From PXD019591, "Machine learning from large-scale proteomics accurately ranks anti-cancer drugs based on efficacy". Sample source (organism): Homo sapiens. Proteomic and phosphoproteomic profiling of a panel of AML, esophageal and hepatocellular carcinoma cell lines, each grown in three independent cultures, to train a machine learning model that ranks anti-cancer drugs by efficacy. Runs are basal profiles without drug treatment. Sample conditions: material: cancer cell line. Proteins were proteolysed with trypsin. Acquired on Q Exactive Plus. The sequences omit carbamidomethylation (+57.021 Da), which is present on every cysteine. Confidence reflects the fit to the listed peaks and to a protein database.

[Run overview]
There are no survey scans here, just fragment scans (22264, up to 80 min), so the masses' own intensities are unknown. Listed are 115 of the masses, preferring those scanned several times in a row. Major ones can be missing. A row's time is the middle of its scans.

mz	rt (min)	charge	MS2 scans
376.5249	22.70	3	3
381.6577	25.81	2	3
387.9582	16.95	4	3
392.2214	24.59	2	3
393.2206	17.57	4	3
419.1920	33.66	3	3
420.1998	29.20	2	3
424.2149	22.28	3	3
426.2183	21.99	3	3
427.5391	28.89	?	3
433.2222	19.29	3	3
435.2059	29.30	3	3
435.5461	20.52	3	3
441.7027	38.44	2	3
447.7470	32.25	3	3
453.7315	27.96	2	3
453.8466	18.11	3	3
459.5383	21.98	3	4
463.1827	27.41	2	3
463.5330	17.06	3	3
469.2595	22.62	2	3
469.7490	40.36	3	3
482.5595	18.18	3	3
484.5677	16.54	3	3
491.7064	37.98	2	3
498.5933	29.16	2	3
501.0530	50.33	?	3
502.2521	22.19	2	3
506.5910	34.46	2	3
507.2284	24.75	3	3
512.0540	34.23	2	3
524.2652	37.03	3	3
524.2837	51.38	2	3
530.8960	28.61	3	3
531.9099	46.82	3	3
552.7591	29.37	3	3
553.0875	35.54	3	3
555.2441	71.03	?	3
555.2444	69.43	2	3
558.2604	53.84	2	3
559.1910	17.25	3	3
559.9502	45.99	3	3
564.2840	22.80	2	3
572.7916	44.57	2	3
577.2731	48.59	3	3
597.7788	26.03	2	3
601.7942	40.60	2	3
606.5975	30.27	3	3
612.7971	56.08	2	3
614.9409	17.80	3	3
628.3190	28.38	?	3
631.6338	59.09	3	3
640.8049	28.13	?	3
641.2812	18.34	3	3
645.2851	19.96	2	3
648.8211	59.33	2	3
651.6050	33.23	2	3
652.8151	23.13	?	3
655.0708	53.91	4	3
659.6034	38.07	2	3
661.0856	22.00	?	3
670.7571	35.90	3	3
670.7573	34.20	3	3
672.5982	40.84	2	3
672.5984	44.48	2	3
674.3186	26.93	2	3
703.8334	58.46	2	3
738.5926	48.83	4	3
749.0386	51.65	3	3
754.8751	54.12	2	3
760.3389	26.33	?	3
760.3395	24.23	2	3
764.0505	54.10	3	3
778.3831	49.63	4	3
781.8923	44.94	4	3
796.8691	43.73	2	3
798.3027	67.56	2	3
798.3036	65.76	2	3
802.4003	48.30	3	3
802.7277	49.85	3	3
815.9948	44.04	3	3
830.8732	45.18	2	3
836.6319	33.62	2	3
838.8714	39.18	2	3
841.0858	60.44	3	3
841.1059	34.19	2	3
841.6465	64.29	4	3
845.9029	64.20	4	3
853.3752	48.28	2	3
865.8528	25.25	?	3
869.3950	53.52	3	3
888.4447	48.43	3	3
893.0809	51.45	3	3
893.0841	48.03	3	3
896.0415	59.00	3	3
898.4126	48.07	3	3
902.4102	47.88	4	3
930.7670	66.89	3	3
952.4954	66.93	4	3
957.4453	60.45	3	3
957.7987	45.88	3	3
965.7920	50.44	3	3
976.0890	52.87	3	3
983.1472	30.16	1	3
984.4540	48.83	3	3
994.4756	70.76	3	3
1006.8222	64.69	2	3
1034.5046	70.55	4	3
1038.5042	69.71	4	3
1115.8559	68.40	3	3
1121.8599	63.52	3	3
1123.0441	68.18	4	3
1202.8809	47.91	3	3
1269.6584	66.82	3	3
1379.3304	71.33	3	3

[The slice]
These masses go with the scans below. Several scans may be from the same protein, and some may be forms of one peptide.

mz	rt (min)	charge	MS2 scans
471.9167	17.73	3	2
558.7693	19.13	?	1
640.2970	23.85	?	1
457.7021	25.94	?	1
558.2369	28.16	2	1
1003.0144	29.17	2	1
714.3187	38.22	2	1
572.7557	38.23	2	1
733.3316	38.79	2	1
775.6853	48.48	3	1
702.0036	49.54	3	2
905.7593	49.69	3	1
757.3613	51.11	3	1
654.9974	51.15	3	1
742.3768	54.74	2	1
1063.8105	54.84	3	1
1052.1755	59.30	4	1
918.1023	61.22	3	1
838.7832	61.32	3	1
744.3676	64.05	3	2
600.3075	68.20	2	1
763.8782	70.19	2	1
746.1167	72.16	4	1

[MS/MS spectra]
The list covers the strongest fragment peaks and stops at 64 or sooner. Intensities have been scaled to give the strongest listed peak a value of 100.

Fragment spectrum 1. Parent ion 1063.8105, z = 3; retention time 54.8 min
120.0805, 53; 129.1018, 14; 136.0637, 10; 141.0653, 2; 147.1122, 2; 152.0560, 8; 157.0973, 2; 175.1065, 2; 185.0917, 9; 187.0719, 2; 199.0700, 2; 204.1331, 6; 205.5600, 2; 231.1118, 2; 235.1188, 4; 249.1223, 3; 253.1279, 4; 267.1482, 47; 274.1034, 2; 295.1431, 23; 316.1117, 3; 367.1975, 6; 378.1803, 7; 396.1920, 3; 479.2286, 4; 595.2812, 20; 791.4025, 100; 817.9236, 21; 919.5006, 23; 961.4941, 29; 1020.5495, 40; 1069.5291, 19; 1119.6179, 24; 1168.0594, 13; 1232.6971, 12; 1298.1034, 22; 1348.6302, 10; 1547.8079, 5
Proposed sequence: FFTTGS[Phospho]DSESESSLSGEELVTKPVGGNYGK - 0.65; FFTTGSDS[Phospho]ESESSLSGEELVTKPVGGNYGK - 0.30
The fragments leave the site open.
Peaks accounted for, assuming the first: 147.1122 [y1], 204.1331 [y2], 367.1975 [y3], 595.2812 [y6], 791.4025 [y8], 919.5006 [y9], 1020.5495 [y10], 1119.6179 [y11], 1232.6971 [y12], 1547.8079 [y15], 817.9236 [y16^2], 961.4941 [y19^2], 1069.5291 [y21^2], 295.1431 [b2], 396.1920 [b3], 129.1018 [y1-H2O], 1298.1034 [y26-H3PO4^2], 1348.6302 [y27-H3PO4^2], 378.1803 [b3-H2O], 479.2286 [b4-H2O], 267.1482 [a2], 157.0973 [internal VG], 187.0719 [internal GE], 231.1118 [internal FT-H2O], 249.1223 [internal FT], 274.1034 [internal SGE], 316.1117 [internal GEE], 120.0805 [imm. F]

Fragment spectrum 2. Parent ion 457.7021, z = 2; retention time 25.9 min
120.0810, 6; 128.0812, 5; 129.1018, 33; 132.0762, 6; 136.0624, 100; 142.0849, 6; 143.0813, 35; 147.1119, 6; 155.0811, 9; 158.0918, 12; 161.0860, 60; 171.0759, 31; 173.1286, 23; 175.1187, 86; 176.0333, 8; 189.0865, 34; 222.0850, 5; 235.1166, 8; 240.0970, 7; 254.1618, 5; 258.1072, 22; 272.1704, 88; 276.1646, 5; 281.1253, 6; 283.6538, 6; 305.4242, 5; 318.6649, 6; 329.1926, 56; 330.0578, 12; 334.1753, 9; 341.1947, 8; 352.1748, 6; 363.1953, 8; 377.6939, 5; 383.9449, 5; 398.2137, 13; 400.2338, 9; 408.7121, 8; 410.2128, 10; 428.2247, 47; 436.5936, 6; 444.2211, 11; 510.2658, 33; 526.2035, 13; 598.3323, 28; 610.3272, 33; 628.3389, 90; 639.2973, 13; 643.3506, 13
Proposed sequence: STSLSS[Phospho]PR - 0.95
Peaks accounted for: 175.1187 [y1], 272.1704 [y2], 526.2035 [y4], 639.2973 [y5], 189.0865 [b2], 158.0918 [y1-NH3], 254.1618 [y2-H2O], 341.1947 [y3-H3PO4], 428.2247 [y4-H3PO4], 628.3389 [y6-H3PO4], 171.0759 [b2-H2O], 258.1072 [b3-H2O], 408.7121 [p-H3PO4^2]

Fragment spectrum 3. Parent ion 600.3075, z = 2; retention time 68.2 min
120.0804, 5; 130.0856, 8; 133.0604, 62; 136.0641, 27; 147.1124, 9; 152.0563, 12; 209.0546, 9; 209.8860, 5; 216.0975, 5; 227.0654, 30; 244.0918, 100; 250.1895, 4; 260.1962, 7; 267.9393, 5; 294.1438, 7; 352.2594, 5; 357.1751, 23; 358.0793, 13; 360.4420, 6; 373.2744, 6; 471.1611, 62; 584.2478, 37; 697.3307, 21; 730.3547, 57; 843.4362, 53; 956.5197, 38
Proposed sequence: DQLIY[Phospho]NLLK - 0.99
Peaks accounted for: 147.1124 [y1], 260.1962 [y2], 730.3547 [y5], 843.4362 [y6], 956.5197 [y7], 244.0918 [b2], 357.1751 [b3], 130.0856 [y1-NH3], 227.0654 [b2-NH3], 216.0975 [a2], 358.0793 [internal Y[Phospho]N], 471.1611 [internal IY[Phospho]N], 584.2478 [internal LIY[Phospho]N]

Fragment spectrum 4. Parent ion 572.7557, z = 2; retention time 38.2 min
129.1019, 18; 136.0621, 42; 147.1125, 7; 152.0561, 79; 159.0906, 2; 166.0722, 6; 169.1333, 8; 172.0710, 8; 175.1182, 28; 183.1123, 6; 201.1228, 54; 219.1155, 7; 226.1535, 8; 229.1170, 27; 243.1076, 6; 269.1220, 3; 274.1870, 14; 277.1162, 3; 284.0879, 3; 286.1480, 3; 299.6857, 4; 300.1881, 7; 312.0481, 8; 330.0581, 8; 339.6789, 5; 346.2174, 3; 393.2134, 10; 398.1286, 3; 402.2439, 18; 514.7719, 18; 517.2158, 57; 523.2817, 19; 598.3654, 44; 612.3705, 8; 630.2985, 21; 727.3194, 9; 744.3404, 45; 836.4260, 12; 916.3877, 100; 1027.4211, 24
Proposed sequence: VEGDNIY[Phospho]VR - 0.99
Peaks accounted for: 175.1182 [y1], 274.1870 [y2], 517.2158 [y3], 630.2985 [y4], 744.3404 [y5], 916.3877 [y7], 229.1170 [b2], 727.3194 [y5-NH3], 1027.4211 [y8-H2O], 201.1228 [a2]

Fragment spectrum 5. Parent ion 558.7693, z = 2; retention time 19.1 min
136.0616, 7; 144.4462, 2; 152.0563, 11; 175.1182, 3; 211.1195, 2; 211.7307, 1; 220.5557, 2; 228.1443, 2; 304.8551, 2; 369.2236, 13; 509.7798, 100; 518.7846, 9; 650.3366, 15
Proposed sequence: ARQPQS[Phospho]PPR - 0.65; other - 0.35
Peaks accounted for: 175.1182 [y1], 369.2236 [y3], 228.1443 [b2], 211.1195 [b2-NH3], 650.3366 [b6-H3PO4], 509.7798 [p-H3PO4^2]

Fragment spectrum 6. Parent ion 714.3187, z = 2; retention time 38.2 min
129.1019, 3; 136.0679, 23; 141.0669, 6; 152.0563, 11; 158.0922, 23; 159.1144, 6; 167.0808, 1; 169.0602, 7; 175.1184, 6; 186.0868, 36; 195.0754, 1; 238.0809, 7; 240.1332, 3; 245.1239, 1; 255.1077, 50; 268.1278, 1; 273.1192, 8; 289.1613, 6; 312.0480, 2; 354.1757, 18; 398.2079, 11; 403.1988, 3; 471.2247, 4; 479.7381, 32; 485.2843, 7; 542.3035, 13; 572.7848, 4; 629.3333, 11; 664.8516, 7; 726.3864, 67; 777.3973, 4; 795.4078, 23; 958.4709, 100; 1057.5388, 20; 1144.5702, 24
Proposed sequence: NASVYS[Phospho]PSGPVNR - 0.99
Peaks accounted for: 175.1184 [y1], 289.1613 [y2], 485.2843 [y4], 542.3035 [y5], 629.3333 [y6], 726.3864 [y7], 186.0868 [b2], 273.1192 [b3], 795.4078 [y8-H3PO4], 398.2079 [y8-H3PO4^2], 958.4709 [y9-H3PO4], 479.7381 [y9-H3PO4^2], 1057.5388 [y10-H3PO4], 1144.5702 [y11-H3PO4], 572.7848 [y11-H3PO4^2], 169.0602 [b2-NH3], 255.1077 [b3-H2O], 354.1757 [b4-H2O], 158.0922 [a2], 245.1239 [a3]

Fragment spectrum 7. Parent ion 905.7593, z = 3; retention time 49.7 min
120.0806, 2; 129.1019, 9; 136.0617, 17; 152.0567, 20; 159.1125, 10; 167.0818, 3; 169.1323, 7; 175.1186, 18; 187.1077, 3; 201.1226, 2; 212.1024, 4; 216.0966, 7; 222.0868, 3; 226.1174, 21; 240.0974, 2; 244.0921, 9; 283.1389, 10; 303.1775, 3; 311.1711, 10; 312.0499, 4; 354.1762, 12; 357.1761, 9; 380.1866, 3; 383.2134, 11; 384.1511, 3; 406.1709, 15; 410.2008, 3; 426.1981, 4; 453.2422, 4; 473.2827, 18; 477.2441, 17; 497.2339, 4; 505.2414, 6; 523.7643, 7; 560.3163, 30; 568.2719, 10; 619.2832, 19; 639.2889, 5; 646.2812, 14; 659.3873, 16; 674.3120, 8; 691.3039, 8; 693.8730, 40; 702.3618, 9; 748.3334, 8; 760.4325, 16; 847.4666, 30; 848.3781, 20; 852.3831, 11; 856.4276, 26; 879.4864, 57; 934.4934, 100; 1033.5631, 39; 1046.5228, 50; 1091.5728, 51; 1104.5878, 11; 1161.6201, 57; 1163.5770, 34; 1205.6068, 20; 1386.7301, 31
Proposed sequence: S[Phospho]SSLSAANTSQTNPQGAVSSTVSGLQR - 0.30; SSSLS[Phospho]AANTSQTNPQGAVSSTVSGLQR - 0.25; SSS[Phospho]LSAANTSQTNPQGAVSSTVSGLQR - 0.15; SS[Phospho]SLSAANTSQTNPQGAVSSTVSGLQR - 0.15; other - 0.15
The fragments leave the site open.
Peaks accounted for, assuming the first: 175.1186 [y1], 303.1775 [y2], 473.2827 [y4], 560.3163 [y5], 659.3873 [y6], 760.4325 [y7], 847.4666 [y8], 934.4934 [y9], 1033.5631 [y10], 1104.5878 [y11], 1161.6201 [y12], 1386.7301 [y14], 693.8730 [y14^2], 244.0921 [b3-H3PO4], 357.1761 [b4-H3PO4], 159.1125 [internal VS-CO], 187.1077 [internal VS], 201.1226 [internal SL], 212.1024 [internal NP], 216.0966 [internal NT], 226.1174 [internal PQ], 283.1389 [internal PQG], 354.1762 [internal PQGA], 453.2422 [internal PQGAV]

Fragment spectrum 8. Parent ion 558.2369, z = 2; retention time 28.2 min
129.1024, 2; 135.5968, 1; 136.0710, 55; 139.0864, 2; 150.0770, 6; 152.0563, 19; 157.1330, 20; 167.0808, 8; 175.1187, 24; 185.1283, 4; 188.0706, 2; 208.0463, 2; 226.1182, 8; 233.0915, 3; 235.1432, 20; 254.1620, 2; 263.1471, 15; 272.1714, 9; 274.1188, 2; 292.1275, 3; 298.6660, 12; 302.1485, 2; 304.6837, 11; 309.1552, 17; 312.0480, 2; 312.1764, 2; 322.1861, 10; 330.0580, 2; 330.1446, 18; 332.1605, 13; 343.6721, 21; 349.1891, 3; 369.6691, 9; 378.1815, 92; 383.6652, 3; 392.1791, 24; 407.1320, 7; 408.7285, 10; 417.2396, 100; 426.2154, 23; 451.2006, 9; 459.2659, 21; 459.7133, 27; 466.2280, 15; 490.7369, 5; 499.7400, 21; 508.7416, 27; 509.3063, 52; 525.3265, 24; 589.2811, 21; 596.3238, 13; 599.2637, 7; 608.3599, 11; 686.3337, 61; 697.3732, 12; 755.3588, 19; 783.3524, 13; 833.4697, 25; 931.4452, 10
Proposed sequence: VYS[Phospho]PYNHR - 0.99
Peaks accounted for: 175.1187 [y1], 312.1764 [y2], 426.2154 [y3], 589.2811 [y4], 686.3337 [y5], 343.6721 [y5^2], 755.3588 [y6-H3PO4], 378.1815 [y6-H3PO4^2], 459.7133 [y7-H3PO4^2], 332.1605 [b3-H3PO4], 235.1432 [a2]

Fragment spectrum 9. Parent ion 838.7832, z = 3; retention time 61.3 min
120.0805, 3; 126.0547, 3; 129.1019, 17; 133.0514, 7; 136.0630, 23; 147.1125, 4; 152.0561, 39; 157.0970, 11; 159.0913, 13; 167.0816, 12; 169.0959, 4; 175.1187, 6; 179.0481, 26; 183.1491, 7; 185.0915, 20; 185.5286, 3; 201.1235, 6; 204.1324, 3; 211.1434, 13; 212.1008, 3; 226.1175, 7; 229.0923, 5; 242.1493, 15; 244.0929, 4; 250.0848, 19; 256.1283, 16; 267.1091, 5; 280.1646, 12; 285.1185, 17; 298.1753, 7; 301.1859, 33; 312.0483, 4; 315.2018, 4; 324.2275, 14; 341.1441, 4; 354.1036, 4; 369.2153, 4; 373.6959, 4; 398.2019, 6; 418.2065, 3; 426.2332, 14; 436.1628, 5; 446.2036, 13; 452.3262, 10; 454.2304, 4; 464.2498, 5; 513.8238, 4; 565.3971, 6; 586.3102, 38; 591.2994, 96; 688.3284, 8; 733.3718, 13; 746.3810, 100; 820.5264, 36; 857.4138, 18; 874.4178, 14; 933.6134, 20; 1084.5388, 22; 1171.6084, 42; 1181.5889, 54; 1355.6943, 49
Proposed sequence: S[Phospho]SVLKPLLIQPSPSLQPSFNPGK - 0.70; SS[Phospho]VLKPLLIQPSPSLQPSFNPGK - 0.20
The fragments leave the site open.
Peaks accounted for, assuming the first: 147.1125 [y1], 204.1324 [y2], 301.1859 [y3], 746.3810 [y7], 373.6959 [y7^2], 1171.6084 [y11], 586.3102 [y11^2], 1355.6943 [y13], 354.1036 [b3], 129.1019 [y1-H2O], 398.2019 [y4-NH3], 857.4138 [y8-NH3], 733.3718 [y14-H2O^2], 256.1283 [b3-H3PO4], 369.2153 [b4-H3PO4], 820.5264 [b8-H3PO4], 933.6134 [b9-H3PO4], 280.1646 [internal PSL-H2O], 298.1753 [internal PSL], 324.2275 [internal PLL], 426.2332 [internal IQPS], 446.2036 [internal PSFN], 120.0805 [imm. F]

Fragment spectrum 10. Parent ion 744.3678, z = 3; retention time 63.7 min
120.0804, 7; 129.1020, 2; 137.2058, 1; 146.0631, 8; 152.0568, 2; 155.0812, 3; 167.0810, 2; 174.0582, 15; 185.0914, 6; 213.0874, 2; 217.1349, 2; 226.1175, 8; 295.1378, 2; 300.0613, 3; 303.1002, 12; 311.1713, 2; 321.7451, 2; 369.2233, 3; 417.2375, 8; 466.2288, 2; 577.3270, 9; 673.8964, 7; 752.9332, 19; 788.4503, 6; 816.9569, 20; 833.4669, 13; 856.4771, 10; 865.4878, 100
Proposed sequence: [Acetyl]-METPGASASSLLLPAAS[Phospho]RPPR - 0.90
Peaks accounted for: 369.2233 [y3], 466.2288 [y8^2], 174.0582 [b1], 303.1002 [b2], 833.4669 [y8-H3PO4], 417.2375 [y8-H3PO4^2], 673.8964 [y13-H3PO4^2], 752.9332 [y15-H3PO4^2], 788.4503 [y16-H3PO4^2], 816.9569 [y17-H3PO4^2], 865.4878 [y18-H3PO4^2], 146.0631 [a1], 155.0812 [internal PG], 226.1175 [internal PGA]

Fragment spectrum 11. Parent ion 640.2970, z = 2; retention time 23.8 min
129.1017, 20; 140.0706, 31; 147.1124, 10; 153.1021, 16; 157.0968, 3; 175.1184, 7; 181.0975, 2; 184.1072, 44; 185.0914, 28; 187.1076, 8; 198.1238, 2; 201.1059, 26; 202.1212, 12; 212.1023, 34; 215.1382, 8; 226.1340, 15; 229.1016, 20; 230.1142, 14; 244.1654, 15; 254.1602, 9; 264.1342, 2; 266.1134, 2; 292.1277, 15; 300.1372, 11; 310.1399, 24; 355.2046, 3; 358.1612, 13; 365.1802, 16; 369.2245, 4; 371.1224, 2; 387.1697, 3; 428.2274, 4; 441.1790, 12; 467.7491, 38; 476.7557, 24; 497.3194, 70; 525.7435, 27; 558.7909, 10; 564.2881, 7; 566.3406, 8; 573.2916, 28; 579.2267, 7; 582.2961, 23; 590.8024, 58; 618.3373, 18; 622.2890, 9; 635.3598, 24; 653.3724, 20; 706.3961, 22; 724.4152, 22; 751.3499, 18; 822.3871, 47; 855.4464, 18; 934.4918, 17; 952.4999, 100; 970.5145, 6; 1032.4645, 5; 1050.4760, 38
Proposed sequence: QTPMASS[Phospho]PRPK - 0.98
Peaks accounted for: 147.1124 [y1], 244.1654 [y2], 497.3194 [y4], 751.3499 [y6], 822.3871 [y7], 1050.4760 [y9], 525.7435 [y9^2], 230.1142 [b2], 129.1017 [y1-H2O], 566.3406 [y5-H3PO4], 653.3724 [y6-H3PO4], 724.4152 [y7-H3PO4], 855.4464 [y8-H3PO4], 428.2274 [y8-H3PO4^2], 952.4999 [y9-H3PO4], 1032.4645 [y9-H2O], 476.7557 [y9-H3PO4^2], 212.1023 [b2-H2O], 310.1399 [b3-NH3], 441.1790 [b4-NH3], 202.1212 [a2], 201.1059 [internal PM-CO], 229.1016 [internal PM], 254.1602 [internal PR], 300.1372 [internal PMA], 387.1697 [internal PMAS]

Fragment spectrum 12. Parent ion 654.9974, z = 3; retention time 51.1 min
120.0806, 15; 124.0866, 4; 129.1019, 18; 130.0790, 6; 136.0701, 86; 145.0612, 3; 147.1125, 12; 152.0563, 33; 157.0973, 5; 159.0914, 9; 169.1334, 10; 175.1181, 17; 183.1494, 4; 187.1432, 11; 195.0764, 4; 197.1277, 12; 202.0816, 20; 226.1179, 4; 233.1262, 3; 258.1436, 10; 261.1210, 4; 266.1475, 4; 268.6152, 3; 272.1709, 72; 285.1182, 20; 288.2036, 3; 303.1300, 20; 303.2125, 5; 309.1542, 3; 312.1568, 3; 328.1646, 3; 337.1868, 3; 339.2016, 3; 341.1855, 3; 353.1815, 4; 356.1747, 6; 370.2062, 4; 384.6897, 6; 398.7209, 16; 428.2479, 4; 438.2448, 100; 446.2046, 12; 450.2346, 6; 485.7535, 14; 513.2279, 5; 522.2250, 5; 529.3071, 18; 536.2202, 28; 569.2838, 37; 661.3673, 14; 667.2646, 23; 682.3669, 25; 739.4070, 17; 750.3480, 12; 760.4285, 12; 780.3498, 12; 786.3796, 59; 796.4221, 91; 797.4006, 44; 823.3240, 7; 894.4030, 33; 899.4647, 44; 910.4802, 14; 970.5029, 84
Proposed sequence: KGEMPVSGLAVGSTLPS[Phospho]PR - 0.99
Peaks accounted for: 175.1181 [y1], 272.1709 [y2], 536.2202 [y4], 268.6152 [y4^2], 750.3480 [y6], 894.4030 [y8], 446.2046 [b4], 786.3796 [b8], 899.4647 [b9], 450.2346 [b9^2], 970.5029 [b10], 485.7535 [b10^2], 438.2448 [y4-H3PO4], 739.4070 [y7-H3PO4], 370.2062 [y7-H3PO4^2], 796.4221 [y8-H3PO4], 398.7209 [y8-H3PO4^2], 356.1747 [b7-H2O^2], 384.6897 [b8-H2O^2], 129.1019 [internal VG-CO], 145.0612 [internal SG], 157.0973 [internal VG], 169.1334 [internal PV-CO], 197.1277 [internal PV], 258.1436 [internal SGL]

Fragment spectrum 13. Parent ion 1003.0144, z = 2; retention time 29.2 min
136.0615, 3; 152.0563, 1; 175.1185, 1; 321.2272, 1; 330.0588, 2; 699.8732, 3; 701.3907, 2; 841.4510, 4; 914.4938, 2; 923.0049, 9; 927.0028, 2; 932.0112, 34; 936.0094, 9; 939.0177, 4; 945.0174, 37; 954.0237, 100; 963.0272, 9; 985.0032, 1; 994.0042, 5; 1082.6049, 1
Proposed sequence: KPLTS[Phospho]SSAAPQRPISTQR - 0.55; KPLT[Phospho]SSSAAPQRPISTQR - 0.25; KPLTSSS[Phospho]AAPQRPISTQR - 0.05; other - 0.15
The fragments leave the site open.
Peaks accounted for, assuming the first: 175.1185 [y1], 701.3907 [y6], 1082.6049 [y9], 699.8732 [y13^2], 841.4510 [y16-H3PO4^2], 321.2272 [b3-H2O], 954.0237 [p-H3PO4^2], 994.0042 [p-H2O^2]

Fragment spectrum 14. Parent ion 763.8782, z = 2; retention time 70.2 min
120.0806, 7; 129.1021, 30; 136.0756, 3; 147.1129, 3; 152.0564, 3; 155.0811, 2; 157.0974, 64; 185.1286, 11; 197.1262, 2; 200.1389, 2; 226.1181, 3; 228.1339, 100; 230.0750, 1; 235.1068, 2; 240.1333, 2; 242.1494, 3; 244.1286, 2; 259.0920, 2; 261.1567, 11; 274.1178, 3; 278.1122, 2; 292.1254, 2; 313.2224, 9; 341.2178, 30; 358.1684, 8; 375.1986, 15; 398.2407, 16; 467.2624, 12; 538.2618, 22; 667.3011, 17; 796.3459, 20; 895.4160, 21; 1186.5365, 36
Proposed sequence: [Carbamyl]-LALGSFVEEYNNK - 0.90
Peaks accounted for: 147.1129 [y1], 261.1567 [y2], 375.1986 [y3], 538.2618 [y4], 667.3011 [y5], 796.3459 [y6], 895.4160 [y7], 1186.5365 [y10], 157.0974 [b1], 228.1339 [b2], 341.2178 [b3], 398.2407 [b4], 244.1286 [y2-NH3], 358.1684 [y3-NH3], 467.2624 [b5-H2O], 129.1021 [a1], 200.1389 [a2], 313.2224 [a3], 185.1286 [internal AL], 235.1068 [internal SF], 242.1494 [internal ALG], 259.0920 [internal EE], 278.1122 [internal YN], 120.0806 [imm. F], 136.0756 [imm. Y]

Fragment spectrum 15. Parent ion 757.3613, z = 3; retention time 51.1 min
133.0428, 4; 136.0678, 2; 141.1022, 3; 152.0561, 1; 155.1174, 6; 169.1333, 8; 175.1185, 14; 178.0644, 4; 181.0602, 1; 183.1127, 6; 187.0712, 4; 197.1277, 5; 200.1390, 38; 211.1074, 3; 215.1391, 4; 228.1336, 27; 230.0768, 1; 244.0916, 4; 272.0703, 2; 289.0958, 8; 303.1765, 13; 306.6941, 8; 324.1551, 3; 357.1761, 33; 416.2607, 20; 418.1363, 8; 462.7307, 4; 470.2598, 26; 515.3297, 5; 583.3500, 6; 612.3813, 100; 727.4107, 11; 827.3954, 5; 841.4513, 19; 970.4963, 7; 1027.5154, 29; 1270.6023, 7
Proposed sequence: NIELICQENEGENDPVLQR - 0.99
Peaks accounted for: 175.1185 [y1], 303.1765 [y2], 416.2607 [y3], 515.3297 [y4], 612.3813 [y5], 306.6941 [y5^2], 727.4107 [y6], 841.4513 [y7], 970.4963 [y8], 1027.5154 [y9], 1270.6023 [y11], 228.1336 [b2], 357.1761 [b3], 470.2598 [b4], 211.1074 [b2-NH3], 200.1390 [a2], 169.1333 [internal PV-CO], 187.0712 [internal EG], 197.1277 [internal PV], 230.0768 [internal ND], 244.0916 [internal EN], 289.0958 [internal CQ], 418.1363 [internal CQE], 133.0428 [imm. C(cam)]

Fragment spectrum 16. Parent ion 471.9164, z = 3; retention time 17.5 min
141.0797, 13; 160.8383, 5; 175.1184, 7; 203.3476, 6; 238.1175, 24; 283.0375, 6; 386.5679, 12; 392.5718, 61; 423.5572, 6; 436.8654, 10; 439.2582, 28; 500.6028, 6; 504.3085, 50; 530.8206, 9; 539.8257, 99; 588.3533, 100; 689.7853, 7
Proposed sequence: unknown

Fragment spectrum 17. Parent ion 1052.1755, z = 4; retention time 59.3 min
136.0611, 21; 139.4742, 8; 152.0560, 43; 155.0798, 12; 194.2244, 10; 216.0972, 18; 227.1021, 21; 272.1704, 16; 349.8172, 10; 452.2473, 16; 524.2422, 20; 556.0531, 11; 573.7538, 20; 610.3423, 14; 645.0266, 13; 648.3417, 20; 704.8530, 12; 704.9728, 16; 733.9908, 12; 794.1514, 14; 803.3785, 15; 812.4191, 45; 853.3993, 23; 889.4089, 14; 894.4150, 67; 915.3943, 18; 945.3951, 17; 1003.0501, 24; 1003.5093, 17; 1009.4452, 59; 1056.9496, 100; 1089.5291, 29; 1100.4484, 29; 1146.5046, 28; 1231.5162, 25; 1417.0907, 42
Proposed sequence: SQS[Phospho]ASVESIPEVLEECTS[Phospho]PADHSDSASVHDMDYVNPR - 0.15; SQSAS[Phospho]VESIPEVLEECTS[Phospho]PADHSDSASVHDMDYVNPR - 0.10; SQSASVES[Phospho]IPEVLEECTS[Phospho]PADHSDSASVHDMDYVNPR - 0.10; SQSASVESIPEVLEECT[Phospho]S[Phospho]PADHSDSASVHDMDYVNPR - 0.05; other - 0.60
The fragments leave the site open.
Peaks accounted for, assuming the first: 272.1704 [y2], 648.3417 [y5], 894.4150 [y7], 1009.4452 [y8], 1146.5046 [y9], 573.7538 [y9^2], 915.3943 [y16^2], 1056.9496 [y19^2], 704.9728 [y19^3], 216.0972 [b2], 227.1021 [internal PE]

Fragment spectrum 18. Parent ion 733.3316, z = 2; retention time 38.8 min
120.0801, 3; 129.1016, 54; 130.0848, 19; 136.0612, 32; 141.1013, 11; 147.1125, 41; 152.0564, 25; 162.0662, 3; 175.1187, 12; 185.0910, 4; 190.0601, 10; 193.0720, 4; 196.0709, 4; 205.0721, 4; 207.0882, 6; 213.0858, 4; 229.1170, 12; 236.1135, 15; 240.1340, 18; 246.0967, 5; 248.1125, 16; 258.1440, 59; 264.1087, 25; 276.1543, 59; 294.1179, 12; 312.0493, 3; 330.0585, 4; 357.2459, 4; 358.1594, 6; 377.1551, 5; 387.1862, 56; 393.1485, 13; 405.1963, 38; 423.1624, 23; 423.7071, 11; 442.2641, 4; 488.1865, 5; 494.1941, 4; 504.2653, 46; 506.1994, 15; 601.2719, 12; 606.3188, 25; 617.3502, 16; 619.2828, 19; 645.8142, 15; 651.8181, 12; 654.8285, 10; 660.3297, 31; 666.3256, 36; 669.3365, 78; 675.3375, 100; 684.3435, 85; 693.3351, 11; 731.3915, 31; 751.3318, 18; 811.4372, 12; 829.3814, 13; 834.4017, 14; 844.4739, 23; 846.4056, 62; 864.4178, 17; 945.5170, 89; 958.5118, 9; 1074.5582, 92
Proposed sequence: S[Phospho]SHETLNIVEEK - 0.75; SS[Phospho]HETLNIVEEK - 0.20
The fragments leave the site open.
Peaks accounted for, assuming the first: 147.1125 [y1], 276.1543 [y2], 405.1963 [y3], 504.2653 [y4], 617.3502 [y5], 731.3915 [y6], 844.4739 [y7], 945.5170 [y8], 1074.5582 [y9], 606.3188 [y10^2], 129.1016 [y1-H2O], 130.0848 [y1-NH3], 258.1440 [y2-H2O], 387.1862 [y3-H2O], 294.1179 [b3-H3PO4], 423.1624 [b4-H3PO4], 751.3318 [b7-H3PO4], 864.4178 [b8-H3PO4], 684.3435 [p-H3PO4^2], 229.1170 [internal VE], 358.1594 [internal VEE], 442.2641 [internal TLNI]

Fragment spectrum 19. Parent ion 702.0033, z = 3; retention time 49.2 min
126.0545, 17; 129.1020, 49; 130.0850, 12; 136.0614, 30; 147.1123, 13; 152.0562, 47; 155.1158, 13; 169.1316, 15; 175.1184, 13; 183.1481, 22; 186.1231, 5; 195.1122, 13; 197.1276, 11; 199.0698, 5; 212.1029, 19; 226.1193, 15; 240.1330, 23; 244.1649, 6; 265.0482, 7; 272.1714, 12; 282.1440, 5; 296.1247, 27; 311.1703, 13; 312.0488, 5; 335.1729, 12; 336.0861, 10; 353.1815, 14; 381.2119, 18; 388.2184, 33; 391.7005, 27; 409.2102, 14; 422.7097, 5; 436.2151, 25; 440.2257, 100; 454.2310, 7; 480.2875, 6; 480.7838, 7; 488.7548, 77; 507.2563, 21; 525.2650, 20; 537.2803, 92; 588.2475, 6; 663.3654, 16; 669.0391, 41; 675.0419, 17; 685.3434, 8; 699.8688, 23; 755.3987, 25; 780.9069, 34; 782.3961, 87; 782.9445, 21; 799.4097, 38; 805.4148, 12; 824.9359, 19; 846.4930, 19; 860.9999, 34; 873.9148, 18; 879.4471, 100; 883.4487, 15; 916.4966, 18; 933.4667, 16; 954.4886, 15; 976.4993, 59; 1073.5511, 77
Proposed sequence: S[Phospho]EPLPPSATAPPPPGPMQPR - 0.98
Peaks accounted for: 175.1184 [y1], 272.1714 [y2], 685.3434 [y6], 782.3961 [y7], 391.7005 [y7^2], 879.4471 [y8], 440.2257 [y8^2], 976.4993 [y9], 488.7548 [y9^2], 1073.5511 [y10], 537.2803 [y10^2], 799.4097 [y16^2], 199.0698 [b2-H3PO4], 296.1247 [b3-H3PO4], 409.2102 [b4-H3PO4], 933.4667 [b10-H3PO4], 195.1122 [internal PP], 226.1193 [internal QP], 282.1440 [internal PPS], 353.1815 [internal PPSA], 454.2310 [internal PPSAT], 525.2650 [internal PPSATA]

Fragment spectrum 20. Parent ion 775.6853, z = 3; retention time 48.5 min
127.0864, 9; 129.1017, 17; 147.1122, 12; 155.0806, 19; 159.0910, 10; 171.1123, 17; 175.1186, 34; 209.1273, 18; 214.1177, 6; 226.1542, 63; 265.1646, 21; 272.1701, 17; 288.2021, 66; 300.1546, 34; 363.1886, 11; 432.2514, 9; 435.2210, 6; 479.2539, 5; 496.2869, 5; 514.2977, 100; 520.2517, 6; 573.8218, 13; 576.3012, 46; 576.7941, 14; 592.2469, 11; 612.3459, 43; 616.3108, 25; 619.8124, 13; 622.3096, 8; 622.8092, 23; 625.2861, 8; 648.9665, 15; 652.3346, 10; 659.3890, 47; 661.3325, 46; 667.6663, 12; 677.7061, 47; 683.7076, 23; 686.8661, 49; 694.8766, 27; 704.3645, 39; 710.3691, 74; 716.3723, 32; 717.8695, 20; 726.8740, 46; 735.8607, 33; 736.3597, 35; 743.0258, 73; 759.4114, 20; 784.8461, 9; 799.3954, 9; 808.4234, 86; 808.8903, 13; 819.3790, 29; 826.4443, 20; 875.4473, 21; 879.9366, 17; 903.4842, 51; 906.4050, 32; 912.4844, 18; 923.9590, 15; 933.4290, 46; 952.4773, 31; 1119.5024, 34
Proposed sequence: unknown

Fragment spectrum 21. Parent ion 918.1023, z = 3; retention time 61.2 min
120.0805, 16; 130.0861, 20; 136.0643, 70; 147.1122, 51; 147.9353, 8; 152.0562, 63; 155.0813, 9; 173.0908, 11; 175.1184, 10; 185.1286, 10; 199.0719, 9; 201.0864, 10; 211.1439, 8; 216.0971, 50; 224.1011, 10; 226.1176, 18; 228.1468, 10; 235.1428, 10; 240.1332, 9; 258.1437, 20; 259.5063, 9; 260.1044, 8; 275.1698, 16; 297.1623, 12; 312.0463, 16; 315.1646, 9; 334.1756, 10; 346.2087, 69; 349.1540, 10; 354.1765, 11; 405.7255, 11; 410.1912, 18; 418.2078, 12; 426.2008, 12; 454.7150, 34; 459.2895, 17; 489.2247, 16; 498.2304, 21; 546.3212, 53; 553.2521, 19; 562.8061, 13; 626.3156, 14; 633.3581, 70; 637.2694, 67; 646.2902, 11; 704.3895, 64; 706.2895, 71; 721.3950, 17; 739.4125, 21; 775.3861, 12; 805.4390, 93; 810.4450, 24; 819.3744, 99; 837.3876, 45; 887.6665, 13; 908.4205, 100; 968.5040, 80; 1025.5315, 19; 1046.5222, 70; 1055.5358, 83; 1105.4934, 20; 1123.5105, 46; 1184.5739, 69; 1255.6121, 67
Proposed sequence: RAS[Phospho]EISIASQVSGMAESYTASSIAQK - 0.99
Peaks accounted for: 147.1122 [y1], 275.1698 [y2], 346.2087 [y3], 459.2895 [y4], 546.3212 [y5], 633.3581 [y6], 704.3895 [y7], 805.4390 [y8], 968.5040 [y9], 1055.5358 [y10], 1184.5739 [y11], 1255.6121 [y12], 228.1468 [b2], 637.2694 [b5], 837.3876 [b7], 908.4205 [b8], 454.7150 [b8^2], 498.2304 [b9^2], 1123.5105 [b10], 130.0861 [y1-NH3], 258.1437 [y2-NH3], 297.1623 [b3-H3PO4], 626.3156 [b6-H3PO4], 706.2895 [b6-H2O], 739.4125 [b7-H3PO4], 819.3744 [b7-H2O], 410.1912 [b7-H2O^2], 810.4450 [b8-H3PO4], 405.7255 [b8-H3PO4^2], 489.2247 [b9-H2O^2], 1025.5315 [b10-H3PO4], 1105.4934 [b10-H2O], 553.2521 [b10-H2O^2], 562.8061 [b11-H3PO4^2], 155.0813 [internal TA-H2O], 173.0908 [internal TA], 185.1286 [internal IA], 201.0864 [internal AE], 216.0971 [internal SQ], 260.1044 [internal GMA], 315.1646 [internal SQV]

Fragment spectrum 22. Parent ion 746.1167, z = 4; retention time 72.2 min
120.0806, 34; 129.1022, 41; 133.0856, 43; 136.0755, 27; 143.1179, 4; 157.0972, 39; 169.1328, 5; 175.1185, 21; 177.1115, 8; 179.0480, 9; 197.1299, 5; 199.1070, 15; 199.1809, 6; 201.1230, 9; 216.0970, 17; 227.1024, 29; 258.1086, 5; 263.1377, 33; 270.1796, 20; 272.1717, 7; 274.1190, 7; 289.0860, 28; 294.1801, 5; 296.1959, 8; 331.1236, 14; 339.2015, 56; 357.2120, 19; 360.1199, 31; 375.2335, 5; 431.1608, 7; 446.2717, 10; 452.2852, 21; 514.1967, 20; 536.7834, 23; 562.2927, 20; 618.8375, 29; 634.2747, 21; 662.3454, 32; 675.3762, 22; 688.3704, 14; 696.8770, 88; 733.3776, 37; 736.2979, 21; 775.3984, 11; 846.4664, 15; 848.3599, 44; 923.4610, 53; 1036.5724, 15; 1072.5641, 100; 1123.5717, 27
Proposed sequence: TRS[Phospho]PDVISSASTALSQDIPEIASEALSR - 0.80; T[Phospho]RSPDVISSASTALSQDIPEIASEALSR - 0.10; other - 0.10
The fragments leave the site open.
Peaks accounted for, assuming the first: 175.1185 [y1], 375.2335 [y3], 446.2717 [y4], 662.3454 [y6], 733.3776 [y7], 846.4664 [y8], 1072.5641 [y10], 536.7834 [y10^2], 1123.5717 [y22^2], 736.2979 [b6], 331.1236 [internal SQD]

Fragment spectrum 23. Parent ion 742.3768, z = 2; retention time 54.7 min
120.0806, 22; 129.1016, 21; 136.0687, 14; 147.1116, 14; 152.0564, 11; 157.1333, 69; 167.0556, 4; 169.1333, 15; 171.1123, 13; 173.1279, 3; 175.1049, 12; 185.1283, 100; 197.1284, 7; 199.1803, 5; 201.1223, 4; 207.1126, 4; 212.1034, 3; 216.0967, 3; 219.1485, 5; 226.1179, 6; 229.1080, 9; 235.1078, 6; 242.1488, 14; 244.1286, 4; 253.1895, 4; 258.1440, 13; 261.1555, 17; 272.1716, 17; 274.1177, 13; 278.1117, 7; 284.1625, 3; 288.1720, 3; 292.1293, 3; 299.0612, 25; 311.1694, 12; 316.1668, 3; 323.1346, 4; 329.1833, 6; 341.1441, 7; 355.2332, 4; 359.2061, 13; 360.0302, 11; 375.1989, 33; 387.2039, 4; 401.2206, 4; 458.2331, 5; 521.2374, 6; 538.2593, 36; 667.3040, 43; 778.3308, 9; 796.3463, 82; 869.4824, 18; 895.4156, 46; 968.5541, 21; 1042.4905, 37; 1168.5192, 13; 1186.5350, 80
Compared with scan 14, the neutral mass is about 43.00 Da lighter. The peaks in common include scan 14's y1, y2, y3, y4, y5, y6, y7 and y10. Shifted by that mass: that scan's b2 to 185.1283, b4 to 355.2332.
Proposed sequence: LALGSFVEEYNNK - 0.99
Peaks accounted for: 147.1116 [y1], 261.1555 [y2], 375.1989 [y3], 538.2593 [y4], 667.3040 [y5], 796.3463 [y6], 895.4156 [y7], 1042.4905 [y8], 1186.5350 [y10], 185.1283 [b2], 355.2332 [b4], 129.1016 [y1-H2O], 244.1286 [y2-NH3], 521.2374 [y4-NH3], 778.3308 [y6-H2O], 1168.5192 [y10-H2O], 157.1333 [a2], 171.1123 [internal LG], 207.1126 [internal SF-CO], 235.1078 [internal SF], 242.1488 [internal ALG], 258.1440 [internal LGS], 274.1177 [internal GSF-H2O], 278.1117 [internal YN], 292.1293 [internal GSF], 329.1833 [internal ALGS], 120.0806 [imm. F]

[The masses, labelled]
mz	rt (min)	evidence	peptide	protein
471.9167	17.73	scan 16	not assigned	-
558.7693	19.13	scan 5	ARQPQS[Phospho]PPR (uncertain)	PCNT, if the peptide is right
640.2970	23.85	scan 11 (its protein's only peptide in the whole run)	QTPMASS[Phospho]PRPK	HP1BP3 (rests on one peptide)
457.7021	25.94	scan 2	STSLSS[Phospho]PR	TOPORS
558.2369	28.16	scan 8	VYS[Phospho]PYNHR	TOPORS
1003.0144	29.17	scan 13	KPLTS[Phospho]SSAAPQRPISTQR (site uncertain)	MAPRE1
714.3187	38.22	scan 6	NASVYS[Phospho]PSGPVNR	TOPORS
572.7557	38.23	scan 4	VEGDNIY[Phospho]VR	EPB41L2
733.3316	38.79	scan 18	S[Phospho]SHETLNIVEEK (site uncertain)	EPB41L2
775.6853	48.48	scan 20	not assigned	-
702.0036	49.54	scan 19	S[Phospho]EPLPPSATAPPPPGPMQPR	HDAC7
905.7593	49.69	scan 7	S[Phospho]SSLSAANTSQTNPQGAVSSTVSGLQR (site uncertain)	ARHGEF6
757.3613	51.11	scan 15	NIELICQENEGENDPVLQR	MAPRE1
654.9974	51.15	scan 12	KGEMPVSGLAVGSTLPS[Phospho]PR	a variant or close relative of GON4L
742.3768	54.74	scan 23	LALGSFVEEYNNK	DCAF7
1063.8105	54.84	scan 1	FFTTGS[Phospho]DSESESSLSGEELVTKPVGGNYGK (site uncertain)	EIF3CL (or a close relative)
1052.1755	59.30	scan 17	SQS[Phospho]ASVESIPEVLEECTS[Phospho]PADHSDSASVHDMDYVNPR (only a guess)	GBF1, if the peptide is right
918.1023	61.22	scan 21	RAS[Phospho]EISIASQVSGMAESYTASSIAQK	PITPNM2
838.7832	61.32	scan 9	S[Phospho]SVLKPLLIQPSPSLQPSFNPGK (site uncertain)	GON4L (or a close relative)
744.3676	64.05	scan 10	[Acetyl]-METPGASASSLLLPAAS[Phospho]RPPR	ESS2
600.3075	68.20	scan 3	DQLIY[Phospho]NLLK	LDHA
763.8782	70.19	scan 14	[Carbamyl]-LALGSFVEEYNNK	DCAF7
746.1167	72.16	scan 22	TRS[Phospho]PDVISSASTALSQDIPEIASEALSR (site uncertain)	EDC4

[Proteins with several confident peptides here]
- Scans 2, 6 and 8: 3 peptides of E3 ubiquitin-protein ligase Topors (TOPORS, Q9NS56). These scans cover residues 189-201, 565-572 and 583-590 of its 1045 residues.
- Scans 4 and 18: 2 peptides of Band 4.1-like protein 2 (EPB41L2, O43491). These scans cover residues 617-625 and 682-693 of its 1005 residues.
- Scans 9 and 12: 2 peptides of GON-4-like protein (GON4L, Q3T8J9) or of its close relatives.
- Scans 13 and 15: 2 peptides of Microtubule-associated protein RP/EB family member 1 (MAPRE1, Q15691). These scans cover residues 151-168 and 223-241 of its 268 residues.